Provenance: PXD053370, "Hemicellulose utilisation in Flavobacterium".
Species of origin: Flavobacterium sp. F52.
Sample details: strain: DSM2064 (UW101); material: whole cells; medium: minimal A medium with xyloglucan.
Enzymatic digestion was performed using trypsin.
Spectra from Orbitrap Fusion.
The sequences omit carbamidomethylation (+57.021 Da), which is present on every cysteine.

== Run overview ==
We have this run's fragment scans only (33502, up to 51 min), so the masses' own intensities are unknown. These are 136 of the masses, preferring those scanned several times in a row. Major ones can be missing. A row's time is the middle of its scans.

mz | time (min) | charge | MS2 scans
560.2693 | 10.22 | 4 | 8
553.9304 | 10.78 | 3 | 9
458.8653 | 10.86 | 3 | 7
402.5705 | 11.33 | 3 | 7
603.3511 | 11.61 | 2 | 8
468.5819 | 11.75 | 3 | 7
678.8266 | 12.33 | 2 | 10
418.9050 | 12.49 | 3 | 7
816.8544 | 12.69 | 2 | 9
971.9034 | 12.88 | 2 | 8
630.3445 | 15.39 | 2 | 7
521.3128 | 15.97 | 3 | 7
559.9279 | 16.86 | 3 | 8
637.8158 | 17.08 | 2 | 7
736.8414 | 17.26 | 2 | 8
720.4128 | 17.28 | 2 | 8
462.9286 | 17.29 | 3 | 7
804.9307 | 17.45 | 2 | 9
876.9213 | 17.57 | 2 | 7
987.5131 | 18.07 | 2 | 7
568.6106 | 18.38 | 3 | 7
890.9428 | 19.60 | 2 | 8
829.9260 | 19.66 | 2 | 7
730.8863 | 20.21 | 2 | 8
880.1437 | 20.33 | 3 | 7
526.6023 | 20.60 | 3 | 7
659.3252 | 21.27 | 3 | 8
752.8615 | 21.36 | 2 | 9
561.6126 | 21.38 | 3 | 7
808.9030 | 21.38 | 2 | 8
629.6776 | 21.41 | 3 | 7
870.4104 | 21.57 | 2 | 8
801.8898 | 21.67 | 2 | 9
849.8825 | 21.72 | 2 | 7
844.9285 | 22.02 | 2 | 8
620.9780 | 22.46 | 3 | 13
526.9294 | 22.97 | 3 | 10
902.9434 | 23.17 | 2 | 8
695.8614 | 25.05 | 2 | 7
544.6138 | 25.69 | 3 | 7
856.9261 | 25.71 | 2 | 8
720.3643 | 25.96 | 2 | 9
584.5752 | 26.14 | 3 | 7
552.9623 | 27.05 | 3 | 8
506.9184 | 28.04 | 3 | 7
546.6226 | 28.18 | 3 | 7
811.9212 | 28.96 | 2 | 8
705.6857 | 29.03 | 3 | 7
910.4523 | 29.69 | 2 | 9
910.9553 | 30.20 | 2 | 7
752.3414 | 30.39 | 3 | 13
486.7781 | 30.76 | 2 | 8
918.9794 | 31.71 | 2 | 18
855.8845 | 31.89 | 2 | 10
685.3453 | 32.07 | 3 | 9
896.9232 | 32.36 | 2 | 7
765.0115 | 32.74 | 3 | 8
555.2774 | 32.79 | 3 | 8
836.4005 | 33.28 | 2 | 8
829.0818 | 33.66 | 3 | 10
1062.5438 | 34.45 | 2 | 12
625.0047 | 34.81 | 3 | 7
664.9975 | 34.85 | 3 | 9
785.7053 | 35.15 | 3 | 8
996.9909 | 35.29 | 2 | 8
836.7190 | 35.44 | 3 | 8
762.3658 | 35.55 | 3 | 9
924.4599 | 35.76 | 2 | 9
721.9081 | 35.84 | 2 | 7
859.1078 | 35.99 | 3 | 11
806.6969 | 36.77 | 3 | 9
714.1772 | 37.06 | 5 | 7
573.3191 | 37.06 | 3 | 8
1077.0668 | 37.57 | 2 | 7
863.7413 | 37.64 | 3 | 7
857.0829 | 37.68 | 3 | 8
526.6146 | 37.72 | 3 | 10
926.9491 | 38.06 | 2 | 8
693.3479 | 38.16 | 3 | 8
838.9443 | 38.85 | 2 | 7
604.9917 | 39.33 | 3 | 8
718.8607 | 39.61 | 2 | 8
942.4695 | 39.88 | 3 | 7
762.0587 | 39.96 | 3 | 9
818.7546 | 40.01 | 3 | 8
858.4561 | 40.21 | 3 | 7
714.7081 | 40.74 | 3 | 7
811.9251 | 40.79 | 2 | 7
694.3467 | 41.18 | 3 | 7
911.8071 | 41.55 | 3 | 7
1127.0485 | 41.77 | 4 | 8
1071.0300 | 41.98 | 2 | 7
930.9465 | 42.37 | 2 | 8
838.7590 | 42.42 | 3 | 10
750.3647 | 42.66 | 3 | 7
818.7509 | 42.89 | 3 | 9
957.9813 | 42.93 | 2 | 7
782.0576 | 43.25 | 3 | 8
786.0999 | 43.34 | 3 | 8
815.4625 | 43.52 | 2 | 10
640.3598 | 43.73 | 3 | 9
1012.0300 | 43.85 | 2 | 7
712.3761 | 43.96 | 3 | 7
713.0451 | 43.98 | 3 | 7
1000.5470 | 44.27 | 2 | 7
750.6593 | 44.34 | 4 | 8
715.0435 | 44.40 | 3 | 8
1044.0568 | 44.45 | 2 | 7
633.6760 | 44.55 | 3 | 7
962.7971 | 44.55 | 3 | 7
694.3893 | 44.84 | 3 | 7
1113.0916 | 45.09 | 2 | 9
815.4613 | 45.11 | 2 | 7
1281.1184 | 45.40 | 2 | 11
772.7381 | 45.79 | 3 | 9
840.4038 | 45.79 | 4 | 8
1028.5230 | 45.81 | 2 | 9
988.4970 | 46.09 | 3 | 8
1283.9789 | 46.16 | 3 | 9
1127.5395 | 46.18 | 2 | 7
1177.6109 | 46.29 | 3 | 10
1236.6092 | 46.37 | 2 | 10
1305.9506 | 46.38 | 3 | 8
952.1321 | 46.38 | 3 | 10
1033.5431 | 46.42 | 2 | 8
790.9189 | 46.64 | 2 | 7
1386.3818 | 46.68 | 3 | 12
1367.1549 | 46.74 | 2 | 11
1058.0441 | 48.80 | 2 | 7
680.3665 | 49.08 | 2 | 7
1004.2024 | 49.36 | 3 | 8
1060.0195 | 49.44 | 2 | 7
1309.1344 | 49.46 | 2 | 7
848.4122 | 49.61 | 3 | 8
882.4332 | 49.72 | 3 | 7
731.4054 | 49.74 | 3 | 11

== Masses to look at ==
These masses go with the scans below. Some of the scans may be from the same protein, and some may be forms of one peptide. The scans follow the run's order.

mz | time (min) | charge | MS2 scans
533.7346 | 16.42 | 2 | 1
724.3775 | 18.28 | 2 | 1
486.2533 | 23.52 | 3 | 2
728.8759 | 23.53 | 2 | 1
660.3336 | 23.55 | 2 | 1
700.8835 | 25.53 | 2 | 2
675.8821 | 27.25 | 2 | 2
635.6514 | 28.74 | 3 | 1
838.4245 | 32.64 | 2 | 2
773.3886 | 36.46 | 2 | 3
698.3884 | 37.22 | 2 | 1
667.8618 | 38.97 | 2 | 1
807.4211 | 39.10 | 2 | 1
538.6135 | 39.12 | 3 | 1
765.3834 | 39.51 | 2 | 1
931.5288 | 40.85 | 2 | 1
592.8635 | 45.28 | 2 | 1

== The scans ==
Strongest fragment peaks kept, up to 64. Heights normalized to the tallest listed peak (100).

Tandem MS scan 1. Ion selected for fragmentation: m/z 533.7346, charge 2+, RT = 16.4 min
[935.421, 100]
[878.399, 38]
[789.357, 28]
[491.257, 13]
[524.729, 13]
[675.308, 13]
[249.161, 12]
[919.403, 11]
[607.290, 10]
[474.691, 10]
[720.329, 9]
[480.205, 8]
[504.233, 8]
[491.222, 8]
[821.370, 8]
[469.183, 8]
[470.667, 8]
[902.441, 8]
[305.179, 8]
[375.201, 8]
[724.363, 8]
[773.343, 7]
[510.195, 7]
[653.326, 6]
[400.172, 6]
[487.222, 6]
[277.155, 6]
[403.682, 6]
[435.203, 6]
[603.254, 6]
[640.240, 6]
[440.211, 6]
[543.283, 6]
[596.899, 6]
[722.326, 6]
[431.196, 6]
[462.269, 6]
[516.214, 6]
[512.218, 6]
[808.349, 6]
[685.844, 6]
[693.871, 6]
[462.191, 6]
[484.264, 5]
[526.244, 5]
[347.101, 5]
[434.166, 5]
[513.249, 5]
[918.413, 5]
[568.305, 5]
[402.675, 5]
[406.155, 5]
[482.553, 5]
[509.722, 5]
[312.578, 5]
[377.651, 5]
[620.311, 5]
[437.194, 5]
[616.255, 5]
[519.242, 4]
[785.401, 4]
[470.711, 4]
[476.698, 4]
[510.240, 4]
Call: MGGTNDWTGK (99%)
Assignments:
- y3, 305.179
- y4, 491.257
- y6, 720.329
- y7, 821.370
- y8, 878.399
- y9, 935.421
- y7-NH3²⁺, 402.675
- y8-NH3²⁺, 431.196
- y9-NH3, 918.413
- prec-H2O²⁺, 524.729

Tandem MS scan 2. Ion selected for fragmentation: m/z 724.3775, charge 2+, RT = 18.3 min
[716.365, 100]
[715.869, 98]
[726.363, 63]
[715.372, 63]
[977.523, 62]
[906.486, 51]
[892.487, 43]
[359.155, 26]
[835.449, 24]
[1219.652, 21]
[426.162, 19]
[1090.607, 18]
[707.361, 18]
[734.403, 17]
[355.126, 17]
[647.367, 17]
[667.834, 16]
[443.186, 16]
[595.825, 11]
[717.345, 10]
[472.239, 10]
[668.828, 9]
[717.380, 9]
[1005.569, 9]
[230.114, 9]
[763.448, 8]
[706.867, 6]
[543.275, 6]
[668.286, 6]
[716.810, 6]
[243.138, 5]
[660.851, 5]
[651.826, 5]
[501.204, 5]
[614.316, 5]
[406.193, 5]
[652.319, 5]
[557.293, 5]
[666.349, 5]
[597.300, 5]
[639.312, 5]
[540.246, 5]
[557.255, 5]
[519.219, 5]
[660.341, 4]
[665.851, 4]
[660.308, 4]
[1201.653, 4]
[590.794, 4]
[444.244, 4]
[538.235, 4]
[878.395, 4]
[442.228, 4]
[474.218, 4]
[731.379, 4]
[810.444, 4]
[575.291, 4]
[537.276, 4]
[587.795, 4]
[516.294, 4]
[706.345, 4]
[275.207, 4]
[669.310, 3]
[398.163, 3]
Call: QENAIEFNQVKK (99%)
Source protein: Fe-S cluster assembly protein SufD (sufD, A0AAC9GIT5, Flavobacterium anhuiense)
Assignments:
- y2, 275.207
- y6, 763.448
- y7, 892.487
- y8, 1005.569
- y10²⁺, 595.825
- y11²⁺, 660.341
- b4, 443.186
- y11-NH3²⁺, 651.826
- b3-NH3, 355.126
- b4-NH3, 426.162
- b6-NH3, 668.286
- a2, 230.114
- prec-H2O²⁺, 715.372
- prec-NH3²⁺, 715.869
- int. EFNQ, 519.219
- prec-NH3²⁺ 13C, 716.365
Apparently also in the isolation window: TQEIAATSSTVNVK (2+), giving b3 359.155, b4 472.239, b5 543.275, b6 614.316, y6 647.367, y7 734.403, y8 835.449, y9 906.486, y10 977.523, y11 1090.607, y12 1219.652

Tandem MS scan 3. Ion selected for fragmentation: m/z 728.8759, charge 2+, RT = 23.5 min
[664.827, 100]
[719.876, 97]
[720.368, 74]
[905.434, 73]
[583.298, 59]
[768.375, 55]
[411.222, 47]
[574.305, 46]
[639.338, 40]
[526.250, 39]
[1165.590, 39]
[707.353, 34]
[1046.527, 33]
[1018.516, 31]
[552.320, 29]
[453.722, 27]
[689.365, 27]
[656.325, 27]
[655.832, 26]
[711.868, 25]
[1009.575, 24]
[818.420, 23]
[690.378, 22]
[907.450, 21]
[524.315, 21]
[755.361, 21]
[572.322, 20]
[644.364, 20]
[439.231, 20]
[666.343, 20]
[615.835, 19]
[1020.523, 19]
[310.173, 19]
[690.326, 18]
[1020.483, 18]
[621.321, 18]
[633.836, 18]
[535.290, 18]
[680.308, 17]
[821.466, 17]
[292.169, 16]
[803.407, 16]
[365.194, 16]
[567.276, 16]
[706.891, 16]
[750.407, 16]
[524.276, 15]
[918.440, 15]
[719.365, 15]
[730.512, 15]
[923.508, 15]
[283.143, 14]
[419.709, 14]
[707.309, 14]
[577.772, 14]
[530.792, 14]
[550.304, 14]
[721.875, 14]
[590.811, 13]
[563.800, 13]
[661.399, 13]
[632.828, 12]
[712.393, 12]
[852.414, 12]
Call: KYFLHEIDTYK (99%)
Source protein: Fe-S cluster assembly protein SufD (sufD, A0AAC9GIT5, Flavobacterium anhuiense)
Assignments:
- y2, 310.173
- y3, 411.222
- y4, 526.250
- y5, 639.338
- y6, 768.375
- y7, 905.434
- y8, 1018.516
- y9, 1165.590
- y9²⁺, 583.298
- y10²⁺, 664.827
- b2, 292.169
- b3, 439.231
- b4, 552.320
- b5, 689.365
- b6, 818.420
- b8, 1046.527
- b10²⁺, 655.832
- y5-H2O, 621.321
- y10-NH3²⁺, 656.325
- b4-NH3, 535.290
- prec-H2O²⁺, 719.876
- prec-NH3²⁺, 720.368

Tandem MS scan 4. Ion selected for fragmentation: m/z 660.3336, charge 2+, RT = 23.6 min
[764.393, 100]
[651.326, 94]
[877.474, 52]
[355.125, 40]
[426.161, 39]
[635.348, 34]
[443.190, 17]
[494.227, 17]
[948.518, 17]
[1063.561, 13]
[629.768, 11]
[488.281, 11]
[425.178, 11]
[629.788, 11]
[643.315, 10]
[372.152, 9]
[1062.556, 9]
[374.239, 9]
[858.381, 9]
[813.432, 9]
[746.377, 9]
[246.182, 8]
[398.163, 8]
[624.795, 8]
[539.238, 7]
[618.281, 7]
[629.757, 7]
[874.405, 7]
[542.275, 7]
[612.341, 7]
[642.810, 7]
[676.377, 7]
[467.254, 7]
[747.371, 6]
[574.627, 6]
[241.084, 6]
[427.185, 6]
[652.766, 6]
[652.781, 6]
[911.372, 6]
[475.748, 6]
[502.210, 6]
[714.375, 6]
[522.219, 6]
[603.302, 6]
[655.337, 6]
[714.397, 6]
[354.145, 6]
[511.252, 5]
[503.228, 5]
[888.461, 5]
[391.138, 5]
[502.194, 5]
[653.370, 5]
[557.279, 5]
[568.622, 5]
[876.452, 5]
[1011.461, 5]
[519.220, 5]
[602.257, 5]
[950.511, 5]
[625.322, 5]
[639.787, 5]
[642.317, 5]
Relative to scan 2, the neutral mass is about 128.09 Da lighter. Recurring here: scan 2's b4. Shifted by that mass: scan 2's y6 to 635.348 (y5 here), y7 to 764.393 (y6 here), y8 to 877.474 (y7 here).
Call: QENAIEFNQVK (99%)
Source protein: Fe-S cluster assembly protein SufD (sufD, A0AAC9GIT5, Flavobacterium anhuiense)
Assignments:
- y2, 246.182
- y3, 374.239
- y4, 488.281
- y5, 635.348
- y6, 764.393
- y7, 877.474
- y8, 948.518
- y9, 1062.556
- b3, 372.152
- b4, 443.190
- y6-H2O, 746.377
- y6-NH3, 747.371
- b2-NH3, 241.084
- b3-H2O, 354.145
- b3-NH3, 355.125
- b4-H2O, 425.178
- b4-NH3, 426.161
- b5-NH3, 539.238
- prec-H2O²⁺, 651.326
- int. EFNQ, 519.220

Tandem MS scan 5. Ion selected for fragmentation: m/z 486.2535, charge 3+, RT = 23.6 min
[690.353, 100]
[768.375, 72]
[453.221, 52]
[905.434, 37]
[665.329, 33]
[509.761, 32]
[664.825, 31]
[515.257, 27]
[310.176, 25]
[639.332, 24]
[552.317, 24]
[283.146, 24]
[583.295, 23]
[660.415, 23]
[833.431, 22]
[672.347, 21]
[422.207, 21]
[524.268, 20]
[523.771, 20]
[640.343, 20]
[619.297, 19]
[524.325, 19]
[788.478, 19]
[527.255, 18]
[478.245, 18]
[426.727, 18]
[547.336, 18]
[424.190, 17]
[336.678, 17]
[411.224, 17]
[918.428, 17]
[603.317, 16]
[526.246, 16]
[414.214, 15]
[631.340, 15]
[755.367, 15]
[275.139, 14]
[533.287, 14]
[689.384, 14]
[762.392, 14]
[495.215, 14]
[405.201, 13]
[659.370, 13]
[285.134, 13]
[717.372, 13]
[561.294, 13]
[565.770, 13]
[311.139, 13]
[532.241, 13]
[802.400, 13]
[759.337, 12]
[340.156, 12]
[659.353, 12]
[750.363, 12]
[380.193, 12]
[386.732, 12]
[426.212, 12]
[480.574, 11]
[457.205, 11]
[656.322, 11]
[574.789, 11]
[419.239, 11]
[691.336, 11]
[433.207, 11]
Same neutral mass as scan 3, in a different charge state and at about the same time. Recurring here: scan 3's y2, y3, y4, y5, y6, y7, y9²⁺ and y10²⁺.
Call: KYFLHEIDTYK (99%)
Source protein: Fe-S cluster assembly protein SufD (sufD, A0AAC9GIT5, Flavobacterium anhuiense)
Assignments:
- y2, 310.176
- y3, 411.224
- y4, 526.246
- y5, 639.332
- y6, 768.375
- y7, 905.434
- y7²⁺, 453.221
- y8²⁺, 509.761
- y9²⁺, 583.295
- y10²⁺, 664.825
- b4, 552.317
- b5, 689.384
- b8²⁺, 523.771
- y6-H2O, 750.363
- y9-NH3²⁺, 574.789
- y10-NH3²⁺, 656.322
- b2-NH3, 275.139
- b3-NH3, 422.207
- b5-NH3, 672.347
- b5-NH3²⁺, 336.678
- b8-NH3²⁺, 515.257
- a4, 524.325
- prec-NH3³⁺, 480.574
- int. YF-CO, 283.146
- int. YF, 311.139
- int. LHE, 380.193
- int. HEID, 495.215
- b8²⁺ 13C, 524.268
- y10²⁺ 13C, 665.329

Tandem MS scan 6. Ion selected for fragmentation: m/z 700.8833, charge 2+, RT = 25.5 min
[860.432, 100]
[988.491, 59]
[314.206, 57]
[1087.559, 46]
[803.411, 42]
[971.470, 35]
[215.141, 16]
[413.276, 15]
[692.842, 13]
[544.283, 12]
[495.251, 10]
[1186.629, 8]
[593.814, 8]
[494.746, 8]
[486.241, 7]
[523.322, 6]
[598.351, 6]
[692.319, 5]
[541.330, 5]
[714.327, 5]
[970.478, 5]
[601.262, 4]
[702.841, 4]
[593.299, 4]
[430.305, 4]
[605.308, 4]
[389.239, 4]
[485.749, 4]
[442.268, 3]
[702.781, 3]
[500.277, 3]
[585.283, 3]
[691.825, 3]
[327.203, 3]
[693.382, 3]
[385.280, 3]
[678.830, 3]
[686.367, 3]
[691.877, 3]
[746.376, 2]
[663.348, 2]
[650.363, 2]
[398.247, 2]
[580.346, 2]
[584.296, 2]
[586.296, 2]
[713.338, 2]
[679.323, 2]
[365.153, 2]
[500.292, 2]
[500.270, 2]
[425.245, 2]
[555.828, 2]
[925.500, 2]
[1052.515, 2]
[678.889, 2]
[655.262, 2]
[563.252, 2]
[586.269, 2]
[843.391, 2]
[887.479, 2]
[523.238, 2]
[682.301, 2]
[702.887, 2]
Call: TLVVQGPTTDIEK (99%)
Assignments:
- y3, 389.239
- y5, 605.308
- y7, 803.411
- y8, 860.432
- y9, 988.491
- y9²⁺, 494.746
- y10, 1087.559
- y10²⁺, 544.283
- y11, 1186.629
- y11²⁺, 593.814
- y12²⁺, 650.363
- b2, 215.141
- b3, 314.206
- b4, 413.276
- b5, 541.330
- b6, 598.351
- y9-H2O, 970.478
- y9-NH3, 971.470
- y9-H2O²⁺, 485.749
- y9-NH3²⁺, 486.241
- b5-H2O, 523.322
- b6-H2O, 580.346
- a4, 385.280
- prec-H2O²⁺, 691.877
- int. VVQ, 327.203

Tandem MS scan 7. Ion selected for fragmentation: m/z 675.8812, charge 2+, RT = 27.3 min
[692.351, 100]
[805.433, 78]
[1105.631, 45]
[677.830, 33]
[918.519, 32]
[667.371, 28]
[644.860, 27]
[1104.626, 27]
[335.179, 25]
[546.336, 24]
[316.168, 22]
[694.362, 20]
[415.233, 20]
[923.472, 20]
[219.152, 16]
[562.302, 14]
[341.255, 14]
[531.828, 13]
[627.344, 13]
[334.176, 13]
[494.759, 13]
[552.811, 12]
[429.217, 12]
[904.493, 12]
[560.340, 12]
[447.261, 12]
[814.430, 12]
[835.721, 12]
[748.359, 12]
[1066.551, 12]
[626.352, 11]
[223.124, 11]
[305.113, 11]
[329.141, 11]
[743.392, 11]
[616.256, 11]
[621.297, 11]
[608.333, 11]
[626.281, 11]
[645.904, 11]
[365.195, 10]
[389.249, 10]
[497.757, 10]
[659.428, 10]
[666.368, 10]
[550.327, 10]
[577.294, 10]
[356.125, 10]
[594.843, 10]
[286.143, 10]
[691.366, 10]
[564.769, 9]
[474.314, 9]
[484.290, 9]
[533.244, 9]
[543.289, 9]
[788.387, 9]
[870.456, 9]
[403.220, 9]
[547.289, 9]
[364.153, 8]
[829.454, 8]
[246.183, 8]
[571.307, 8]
Call: VFSVLLSSENKK (99%)
Assignments:
- y3, 389.249
- y6, 692.351
- y7, 805.433
- y7²⁺, 403.220
- y8, 918.519
- y10, 1104.626
- y10²⁺, 552.811
- y11²⁺, 626.352
- b3, 334.176
- b5, 546.336
- b3-H2O, 316.168
- b4-H2O, 415.233
- a2, 219.152
- prec-NH3²⁺, 667.371
- int. FSVL, 447.261

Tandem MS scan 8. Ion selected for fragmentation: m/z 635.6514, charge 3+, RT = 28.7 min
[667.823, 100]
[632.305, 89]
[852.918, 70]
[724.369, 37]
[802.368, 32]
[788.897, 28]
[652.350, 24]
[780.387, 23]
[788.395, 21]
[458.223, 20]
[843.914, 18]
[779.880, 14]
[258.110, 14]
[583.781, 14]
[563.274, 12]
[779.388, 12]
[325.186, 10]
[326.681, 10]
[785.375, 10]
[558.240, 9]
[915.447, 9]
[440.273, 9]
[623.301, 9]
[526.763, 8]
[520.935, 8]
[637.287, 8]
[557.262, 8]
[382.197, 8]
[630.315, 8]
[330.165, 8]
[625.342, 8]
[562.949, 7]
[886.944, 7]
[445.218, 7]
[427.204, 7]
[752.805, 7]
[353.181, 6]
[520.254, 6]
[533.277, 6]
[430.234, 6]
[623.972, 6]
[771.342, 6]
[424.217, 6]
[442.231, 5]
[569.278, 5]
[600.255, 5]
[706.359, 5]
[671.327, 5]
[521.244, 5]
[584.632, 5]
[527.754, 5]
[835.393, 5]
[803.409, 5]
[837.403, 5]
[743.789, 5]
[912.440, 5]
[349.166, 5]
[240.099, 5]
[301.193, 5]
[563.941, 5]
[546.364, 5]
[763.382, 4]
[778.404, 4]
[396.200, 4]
Call: SIEQIAPNHIMIMHDR (99%)
Source protein: High-affinity Na(+)/H(+) antiporter NhaS3 (nhaS3, A0AAC9D260, Flavobacterium anhuiense)
Assignments:
- y3, 427.204
- y4, 558.240
- y5, 671.327
- y6, 802.368
- y7, 915.447
- y8²⁺, 526.763
- y9²⁺, 583.781
- y10²⁺, 632.305
- y11²⁺, 667.823
- y12²⁺, 724.369
- y13²⁺, 788.395
- y14²⁺, 852.918
- b3, 330.165
- b4, 458.223
- y10-H2O²⁺, 623.301
- y13-H2O²⁺, 779.388
- y13-NH3²⁺, 779.880
- y14-H2O²⁺, 843.914
- int. EQ-H2O, 240.099
- int. EQ, 258.110
- int. EQIA, 442.231
- y13-NH3²⁺ 13C, 780.387
- y13²⁺ 13C, 788.897

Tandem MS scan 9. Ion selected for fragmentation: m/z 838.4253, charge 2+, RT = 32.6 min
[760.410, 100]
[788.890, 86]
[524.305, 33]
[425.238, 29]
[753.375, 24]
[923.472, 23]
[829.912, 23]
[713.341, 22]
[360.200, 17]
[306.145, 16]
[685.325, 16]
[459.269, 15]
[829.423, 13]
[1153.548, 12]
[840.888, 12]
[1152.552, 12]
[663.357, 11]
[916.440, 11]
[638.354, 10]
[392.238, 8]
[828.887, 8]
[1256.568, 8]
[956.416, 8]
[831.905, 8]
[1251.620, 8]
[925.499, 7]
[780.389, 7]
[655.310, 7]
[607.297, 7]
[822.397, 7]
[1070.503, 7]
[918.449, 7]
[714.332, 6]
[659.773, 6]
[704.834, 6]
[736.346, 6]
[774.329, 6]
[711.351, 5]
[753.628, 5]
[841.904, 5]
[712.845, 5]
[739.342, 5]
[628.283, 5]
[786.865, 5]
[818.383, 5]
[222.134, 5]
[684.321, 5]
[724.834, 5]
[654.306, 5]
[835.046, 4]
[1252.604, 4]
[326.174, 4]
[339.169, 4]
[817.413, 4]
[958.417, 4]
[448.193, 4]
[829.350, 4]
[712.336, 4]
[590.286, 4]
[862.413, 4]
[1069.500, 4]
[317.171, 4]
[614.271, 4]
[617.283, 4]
Call: VPVEVNDYPGFVANR (99%)
Source protein: 3-hydroxybutyryl-CoA dehydrogenase (mmgB, A0AAC9D5T0, Flavobacterium anhuiense)
Assignments:
- y3, 360.200
- y4, 459.269
- y6, 663.357
- y7, 760.410
- y8, 923.472
- y10, 1152.552
- y11, 1251.620
- y14²⁺, 788.890
- b4, 425.238
- b5, 524.305
- b6, 638.354
- b7, 753.375
- b8, 916.440
- b10, 1070.503
- y14-NH3²⁺, 780.389
- b7-NH3, 736.346
- prec-H2O²⁺, 829.423
- prec-NH3²⁺, 829.912
- int. PVEVND, 654.306
- y10 13C, 1153.548

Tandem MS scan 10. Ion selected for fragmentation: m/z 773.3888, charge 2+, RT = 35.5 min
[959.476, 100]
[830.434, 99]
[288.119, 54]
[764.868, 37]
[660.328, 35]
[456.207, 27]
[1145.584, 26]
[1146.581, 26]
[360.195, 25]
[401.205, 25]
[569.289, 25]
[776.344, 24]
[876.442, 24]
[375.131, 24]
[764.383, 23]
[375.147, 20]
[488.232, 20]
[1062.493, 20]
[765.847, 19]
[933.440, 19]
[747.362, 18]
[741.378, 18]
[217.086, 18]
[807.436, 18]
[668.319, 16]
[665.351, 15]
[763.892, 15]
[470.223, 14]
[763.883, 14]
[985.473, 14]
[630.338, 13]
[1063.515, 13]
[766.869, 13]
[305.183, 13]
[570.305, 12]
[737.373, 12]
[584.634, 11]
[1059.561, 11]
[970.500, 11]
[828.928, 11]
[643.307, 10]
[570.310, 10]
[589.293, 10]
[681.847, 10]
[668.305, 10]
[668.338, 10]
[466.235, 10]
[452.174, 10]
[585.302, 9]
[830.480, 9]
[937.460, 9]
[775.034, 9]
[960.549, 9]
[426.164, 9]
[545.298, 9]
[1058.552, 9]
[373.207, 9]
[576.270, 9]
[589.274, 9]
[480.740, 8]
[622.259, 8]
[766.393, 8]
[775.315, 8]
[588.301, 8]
Call: M(ox)VIDTYFNQIASK (90%)
Source protein: Fe-S cluster assembly protein SufD (sufD, A0AAC9GIT5, Flavobacterium anhuiense)
Assignments:
- y3, 305.183
- y7, 807.436
- y8, 970.500
- b3, 360.195
- b5, 576.270
- prec-H2O²⁺, 764.383
- prec-NH3²⁺, 764.868

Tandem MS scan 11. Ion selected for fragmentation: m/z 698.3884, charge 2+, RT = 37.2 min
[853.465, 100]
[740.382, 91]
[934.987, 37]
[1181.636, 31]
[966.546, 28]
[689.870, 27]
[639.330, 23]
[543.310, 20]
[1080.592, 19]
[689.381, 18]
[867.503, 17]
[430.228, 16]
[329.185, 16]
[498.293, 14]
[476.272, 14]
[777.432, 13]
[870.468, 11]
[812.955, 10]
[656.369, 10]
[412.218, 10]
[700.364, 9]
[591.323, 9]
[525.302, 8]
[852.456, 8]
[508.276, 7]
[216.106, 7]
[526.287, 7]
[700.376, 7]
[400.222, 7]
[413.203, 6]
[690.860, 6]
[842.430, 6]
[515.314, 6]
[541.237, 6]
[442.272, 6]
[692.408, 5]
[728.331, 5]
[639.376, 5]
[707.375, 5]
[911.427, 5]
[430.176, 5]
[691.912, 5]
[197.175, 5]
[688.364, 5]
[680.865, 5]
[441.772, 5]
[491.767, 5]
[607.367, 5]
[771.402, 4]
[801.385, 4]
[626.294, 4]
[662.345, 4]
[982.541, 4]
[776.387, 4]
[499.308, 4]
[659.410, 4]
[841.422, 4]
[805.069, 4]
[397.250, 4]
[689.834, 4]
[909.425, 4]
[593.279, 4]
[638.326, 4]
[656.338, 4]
Call: TITNIITYTDLK (99%)
Source protein: 3-hydroxybutyryl-CoA dehydrogenase (mmgB, A0AAC9D5T0, Flavobacterium anhuiense)
Assignments:
- y4, 476.272
- y5, 639.330
- y6, 740.382
- y7, 853.465
- y8, 966.546
- y9, 1080.592
- y10, 1181.636
- y10²⁺, 591.323
- b4, 430.228
- b5, 543.310
- b4-H2O, 412.218
- b4-NH3, 413.203
- b5-H2O, 525.302
- b5-NH3, 526.287
- b6-NH3, 639.376
- a5, 515.314
- prec-H2O²⁺, 689.381
- prec-NH3²⁺, 689.870

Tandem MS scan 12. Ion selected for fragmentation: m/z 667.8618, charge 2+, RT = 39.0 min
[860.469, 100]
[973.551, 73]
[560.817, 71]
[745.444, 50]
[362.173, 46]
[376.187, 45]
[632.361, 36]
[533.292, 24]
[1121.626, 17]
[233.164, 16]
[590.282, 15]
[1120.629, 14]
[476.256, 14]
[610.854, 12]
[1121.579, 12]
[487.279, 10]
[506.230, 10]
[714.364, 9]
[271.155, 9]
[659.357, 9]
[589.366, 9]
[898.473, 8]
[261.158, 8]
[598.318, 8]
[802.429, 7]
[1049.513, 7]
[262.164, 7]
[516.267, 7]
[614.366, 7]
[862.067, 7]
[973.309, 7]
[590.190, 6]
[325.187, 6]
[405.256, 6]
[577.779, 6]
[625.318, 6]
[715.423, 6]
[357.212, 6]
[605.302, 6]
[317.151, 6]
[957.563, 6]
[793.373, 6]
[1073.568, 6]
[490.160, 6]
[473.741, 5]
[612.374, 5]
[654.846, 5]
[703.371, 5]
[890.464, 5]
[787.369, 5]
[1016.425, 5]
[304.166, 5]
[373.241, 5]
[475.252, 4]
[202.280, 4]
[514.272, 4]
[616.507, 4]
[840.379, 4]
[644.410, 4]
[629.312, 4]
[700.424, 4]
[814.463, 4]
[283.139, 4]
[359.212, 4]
Call: DVFLDLVEKEK (99%)
Assignments:
- y4, 533.292
- y5, 632.361
- y6, 745.444
- y7, 860.469
- y8, 973.551
- y8²⁺, 487.279
- y9, 1120.629
- y9²⁺, 560.817
- b3, 362.173
- b4, 475.252
- b5, 590.282
- b6, 703.371
- b7, 802.429
- y4-NH3, 516.267
- prec-NH3²⁺, 659.357
- int. FL-CO, 233.164
- int. FL, 261.158
- int. VEK, 357.212
- int. FLD, 376.187
- y9 13C, 1121.626

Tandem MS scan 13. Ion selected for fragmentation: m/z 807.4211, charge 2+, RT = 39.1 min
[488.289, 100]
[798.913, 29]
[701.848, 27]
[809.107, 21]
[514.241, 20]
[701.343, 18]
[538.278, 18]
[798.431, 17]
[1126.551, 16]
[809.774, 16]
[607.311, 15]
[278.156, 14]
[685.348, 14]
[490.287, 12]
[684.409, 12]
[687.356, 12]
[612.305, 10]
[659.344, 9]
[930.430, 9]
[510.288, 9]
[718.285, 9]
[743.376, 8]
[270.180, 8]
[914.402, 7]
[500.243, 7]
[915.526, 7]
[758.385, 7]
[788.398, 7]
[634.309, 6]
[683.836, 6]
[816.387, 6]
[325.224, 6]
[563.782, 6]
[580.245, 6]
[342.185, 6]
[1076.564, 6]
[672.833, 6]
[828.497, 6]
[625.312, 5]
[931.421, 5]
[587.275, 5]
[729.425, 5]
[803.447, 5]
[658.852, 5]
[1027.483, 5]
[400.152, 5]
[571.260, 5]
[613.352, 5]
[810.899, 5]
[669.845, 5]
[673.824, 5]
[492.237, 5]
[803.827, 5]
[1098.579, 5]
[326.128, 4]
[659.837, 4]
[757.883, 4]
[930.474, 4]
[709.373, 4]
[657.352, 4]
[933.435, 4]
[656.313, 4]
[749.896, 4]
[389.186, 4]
Call: VIGMHFMNPVPIMK (99%)
Source protein: 3-hydroxybutyryl-CoA dehydrogenase (mmgB, A0AAC9D5T0, Flavobacterium anhuiense)
Assignments:
- y2, 278.156
- y4, 488.289
- y6, 684.409
- y9, 1076.564
- y10²⁺, 607.311
- y11²⁺, 672.833
- y12²⁺, 701.343
- y13²⁺, 757.883
- b3, 270.180
- b5, 538.278
- b6, 685.348
- b7, 816.387
- b8, 930.430
- b9, 1027.483
- b9²⁺, 514.241
- b10, 1126.551
- b10²⁺, 563.782
- b11²⁺, 612.305
- b12-H2O²⁺, 659.837
- a5, 510.288
- a6, 657.352
- a7, 788.398
- prec-NH3²⁺, 798.913
- int. GMH, 326.128
- int. PIM, 342.185
- y12²⁺ 13C, 701.848
- y13²⁺ 13C, 758.385

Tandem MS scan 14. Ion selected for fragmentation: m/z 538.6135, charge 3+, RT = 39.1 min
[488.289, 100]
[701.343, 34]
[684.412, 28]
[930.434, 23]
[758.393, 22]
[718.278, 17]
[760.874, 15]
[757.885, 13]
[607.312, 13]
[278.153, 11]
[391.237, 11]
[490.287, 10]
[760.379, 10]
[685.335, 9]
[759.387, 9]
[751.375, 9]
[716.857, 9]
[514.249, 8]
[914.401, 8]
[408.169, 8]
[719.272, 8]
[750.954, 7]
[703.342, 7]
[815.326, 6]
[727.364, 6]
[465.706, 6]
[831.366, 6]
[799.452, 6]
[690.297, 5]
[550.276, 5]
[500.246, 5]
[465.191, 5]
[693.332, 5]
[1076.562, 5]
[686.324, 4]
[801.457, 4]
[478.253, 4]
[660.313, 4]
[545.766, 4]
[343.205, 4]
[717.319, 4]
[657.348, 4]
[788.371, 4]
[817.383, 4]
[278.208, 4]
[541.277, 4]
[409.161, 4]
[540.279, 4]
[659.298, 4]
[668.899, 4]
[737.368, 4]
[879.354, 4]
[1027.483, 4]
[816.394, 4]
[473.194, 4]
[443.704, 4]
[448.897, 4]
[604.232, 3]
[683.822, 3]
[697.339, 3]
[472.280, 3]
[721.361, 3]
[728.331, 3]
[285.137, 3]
Same neutral mass as scan 13, in a different charge state and at about the same time. The peaks in common include that scan's b9²⁺, y2, y4, y6, y9, y10²⁺, y12²⁺ and y13²⁺.
Call: VIGMHFMNPVPIMK (99%)
Source protein: 3-hydroxybutyryl-CoA dehydrogenase (mmgB, A0AAC9D5T0, Flavobacterium anhuiense)
Assignments:
- y2, 278.153
- y3, 391.237
- y4, 488.289
- y6, 684.412
- y9, 1076.562
- y10²⁺, 607.312
- y12²⁺, 701.343
- y13²⁺, 757.885
- b7, 816.394
- b8, 930.434
- b9, 1027.483
- b9²⁺, 514.249
- int. GMHF, 473.194
- y13²⁺ 13C, 758.393

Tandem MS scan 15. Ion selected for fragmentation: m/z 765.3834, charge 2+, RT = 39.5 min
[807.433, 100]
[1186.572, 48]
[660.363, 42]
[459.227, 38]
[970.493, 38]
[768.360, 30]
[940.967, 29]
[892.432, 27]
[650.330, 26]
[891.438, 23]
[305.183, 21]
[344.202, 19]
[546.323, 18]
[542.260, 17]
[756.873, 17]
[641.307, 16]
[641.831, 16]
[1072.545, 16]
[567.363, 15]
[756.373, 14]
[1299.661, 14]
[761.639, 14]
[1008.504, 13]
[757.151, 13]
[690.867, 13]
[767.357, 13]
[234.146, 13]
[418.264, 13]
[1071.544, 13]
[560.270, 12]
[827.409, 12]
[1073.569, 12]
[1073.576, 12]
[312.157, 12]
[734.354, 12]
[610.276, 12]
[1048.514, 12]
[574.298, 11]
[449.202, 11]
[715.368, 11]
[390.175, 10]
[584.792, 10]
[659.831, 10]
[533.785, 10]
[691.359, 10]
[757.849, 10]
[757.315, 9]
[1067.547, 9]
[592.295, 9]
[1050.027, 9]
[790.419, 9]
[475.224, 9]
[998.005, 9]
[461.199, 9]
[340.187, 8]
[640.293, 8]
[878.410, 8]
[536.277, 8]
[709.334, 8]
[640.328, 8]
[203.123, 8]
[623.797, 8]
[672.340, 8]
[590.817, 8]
Against scan 10, the neutral mass is about 16.01 Da lighter. Recurring here: that scan's y3, y7 and y8. Shifted by that mass: that scan's b5 to 560.270.
Call: MVIDTYFNQIASK (99%)
Source protein: Fe-S cluster assembly protein SufD (sufD, A0AAC9GIT5, Flavobacterium anhuiense)
Assignments:
- y2, 234.146
- y3, 305.183
- y4, 418.264
- y5, 546.323
- y6, 660.363
- y7, 807.433
- y8, 970.493
- y9, 1071.544
- y9²⁺, 536.277
- y10, 1186.572
- y11, 1299.661
- y11²⁺, 650.330
- b3, 344.202
- b4, 459.227
- b5, 560.270
- y7-NH3, 790.419
- y10-H2O²⁺, 584.792
- y12-H2O²⁺, 690.867
- y12-NH3²⁺, 691.359
- b5-H2O, 542.260
- a2, 203.123
- prec-H2O²⁺, 756.373
- prec-NH3²⁺, 756.873
- int. FNQ, 390.175
- y9 13C, 1072.545

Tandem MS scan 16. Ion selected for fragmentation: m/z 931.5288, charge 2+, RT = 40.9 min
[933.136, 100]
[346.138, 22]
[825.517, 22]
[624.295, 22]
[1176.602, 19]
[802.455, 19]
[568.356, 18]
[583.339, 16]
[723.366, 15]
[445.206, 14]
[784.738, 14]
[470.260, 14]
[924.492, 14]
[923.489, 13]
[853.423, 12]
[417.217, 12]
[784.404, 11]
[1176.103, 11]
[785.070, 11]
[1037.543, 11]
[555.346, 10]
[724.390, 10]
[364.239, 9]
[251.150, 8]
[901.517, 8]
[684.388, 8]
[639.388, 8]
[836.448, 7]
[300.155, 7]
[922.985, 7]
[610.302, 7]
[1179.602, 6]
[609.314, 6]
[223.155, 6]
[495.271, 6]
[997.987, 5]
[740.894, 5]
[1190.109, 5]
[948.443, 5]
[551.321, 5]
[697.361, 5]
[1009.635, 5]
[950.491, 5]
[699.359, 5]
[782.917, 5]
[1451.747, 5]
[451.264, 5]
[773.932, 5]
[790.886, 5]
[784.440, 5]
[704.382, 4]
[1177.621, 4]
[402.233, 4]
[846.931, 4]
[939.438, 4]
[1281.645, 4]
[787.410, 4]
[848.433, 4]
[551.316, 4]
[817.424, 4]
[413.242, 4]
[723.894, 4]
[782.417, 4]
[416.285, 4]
Call: HILMDSGVALPAQIVLGK (90%)
Assignments:
- y4, 416.285
- y8, 825.517
- y10, 1009.635
- y14²⁺, 684.388
- b2, 251.150
- b3, 364.239
- b4, 495.271
- b5, 610.302
- b8, 853.423
- b10, 1037.543
- b14²⁺, 723.894
- a2, 223.155
Apparently also in the isolation window: GIELGLTTQNIVTDNFK (2+), giving b3 300.155, b4 413.242, b5 470.260, y5 624.295, y6 723.366, y7 836.448, y8 950.491, y10 1179.602

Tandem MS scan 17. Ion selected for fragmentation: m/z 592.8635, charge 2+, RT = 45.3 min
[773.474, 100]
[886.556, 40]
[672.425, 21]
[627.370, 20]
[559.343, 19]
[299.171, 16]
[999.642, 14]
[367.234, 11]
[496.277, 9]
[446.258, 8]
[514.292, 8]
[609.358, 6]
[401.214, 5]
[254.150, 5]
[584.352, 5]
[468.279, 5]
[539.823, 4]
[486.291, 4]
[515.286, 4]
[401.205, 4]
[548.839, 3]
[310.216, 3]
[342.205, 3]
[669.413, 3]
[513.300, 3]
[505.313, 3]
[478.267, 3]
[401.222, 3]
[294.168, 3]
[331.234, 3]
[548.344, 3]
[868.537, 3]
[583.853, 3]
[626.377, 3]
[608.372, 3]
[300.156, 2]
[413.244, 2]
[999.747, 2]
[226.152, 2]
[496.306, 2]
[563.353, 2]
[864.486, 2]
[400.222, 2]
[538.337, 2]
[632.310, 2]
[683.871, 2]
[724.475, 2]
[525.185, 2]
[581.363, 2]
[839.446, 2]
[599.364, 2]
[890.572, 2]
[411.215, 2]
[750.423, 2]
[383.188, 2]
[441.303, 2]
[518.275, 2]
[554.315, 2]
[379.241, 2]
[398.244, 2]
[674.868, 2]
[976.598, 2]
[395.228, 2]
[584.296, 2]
Call: ANLLTLLDAIK (99%)
Assignments:
- y3, 331.234
- y4, 446.258
- y5, 559.343
- y6, 672.425
- y7, 773.474
- y8, 886.556
- y9, 999.642
- b3, 299.171
- b5, 513.300
- b6, 626.377
- y8-H2O, 868.537
- y10-H2O²⁺, 548.344
- b4-NH3, 395.228
- b5-NH3, 496.277
- b6-H2O, 608.372
- b6-NH3, 609.358
- prec-H2O²⁺, 583.853
- prec-NH3²⁺, 584.352
- int. LDA, 300.156
- int. LLTL, 441.303

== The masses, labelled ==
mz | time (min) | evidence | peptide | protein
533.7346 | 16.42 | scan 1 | MGGTNDWTGK | -
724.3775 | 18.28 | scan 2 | QENAIEFNQVKK | sufD
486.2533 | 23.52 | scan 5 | KYFLHEIDTYK | sufD
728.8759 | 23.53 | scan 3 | KYFLHEIDTYK | sufD
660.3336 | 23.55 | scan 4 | QENAIEFNQVK | sufD
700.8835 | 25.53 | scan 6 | TLVVQGPTTDIEK | -
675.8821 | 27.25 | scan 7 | VFSVLLSSENKK | -
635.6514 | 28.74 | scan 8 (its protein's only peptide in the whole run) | SIEQIAPNHIMIMHDR | nhaS3 (rests on one peptide)
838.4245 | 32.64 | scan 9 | VPVEVNDYPGFVANR | mmgB
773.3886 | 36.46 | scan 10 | M(ox)VIDTYFNQIASK | sufD
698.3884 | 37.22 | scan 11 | TITNIITYTDLK | mmgB
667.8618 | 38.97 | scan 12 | DVFLDLVEKEK | -
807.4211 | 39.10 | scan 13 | VIGMHFMNPVPIMK | mmgB
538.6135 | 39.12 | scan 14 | VIGMHFMNPVPIMK | mmgB
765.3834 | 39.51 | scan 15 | MVIDTYFNQIASK | sufD
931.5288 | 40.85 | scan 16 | HILMDSGVALPAQIVLGK | -
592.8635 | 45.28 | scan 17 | ANLLTLLDAIK | -

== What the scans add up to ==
- Scans 2, 3, 4, 5, 10 and 15: 4 peptides of Fe-S cluster assembly protein SufD (sufD, A0AAC9GIT5, Flavobacterium anhuiense). These scans cover residues 67-88 and 124-136 of its 438 residues.
- Scans 9, 11, 13 and 14: 3 peptides of 3-hydroxybutyryl-CoA dehydrogenase (mmgB, A0AAC9D5T0, Flavobacterium anhuiense). These scans cover residues 65-76, 135-148 and 176-190 of its 295 residues.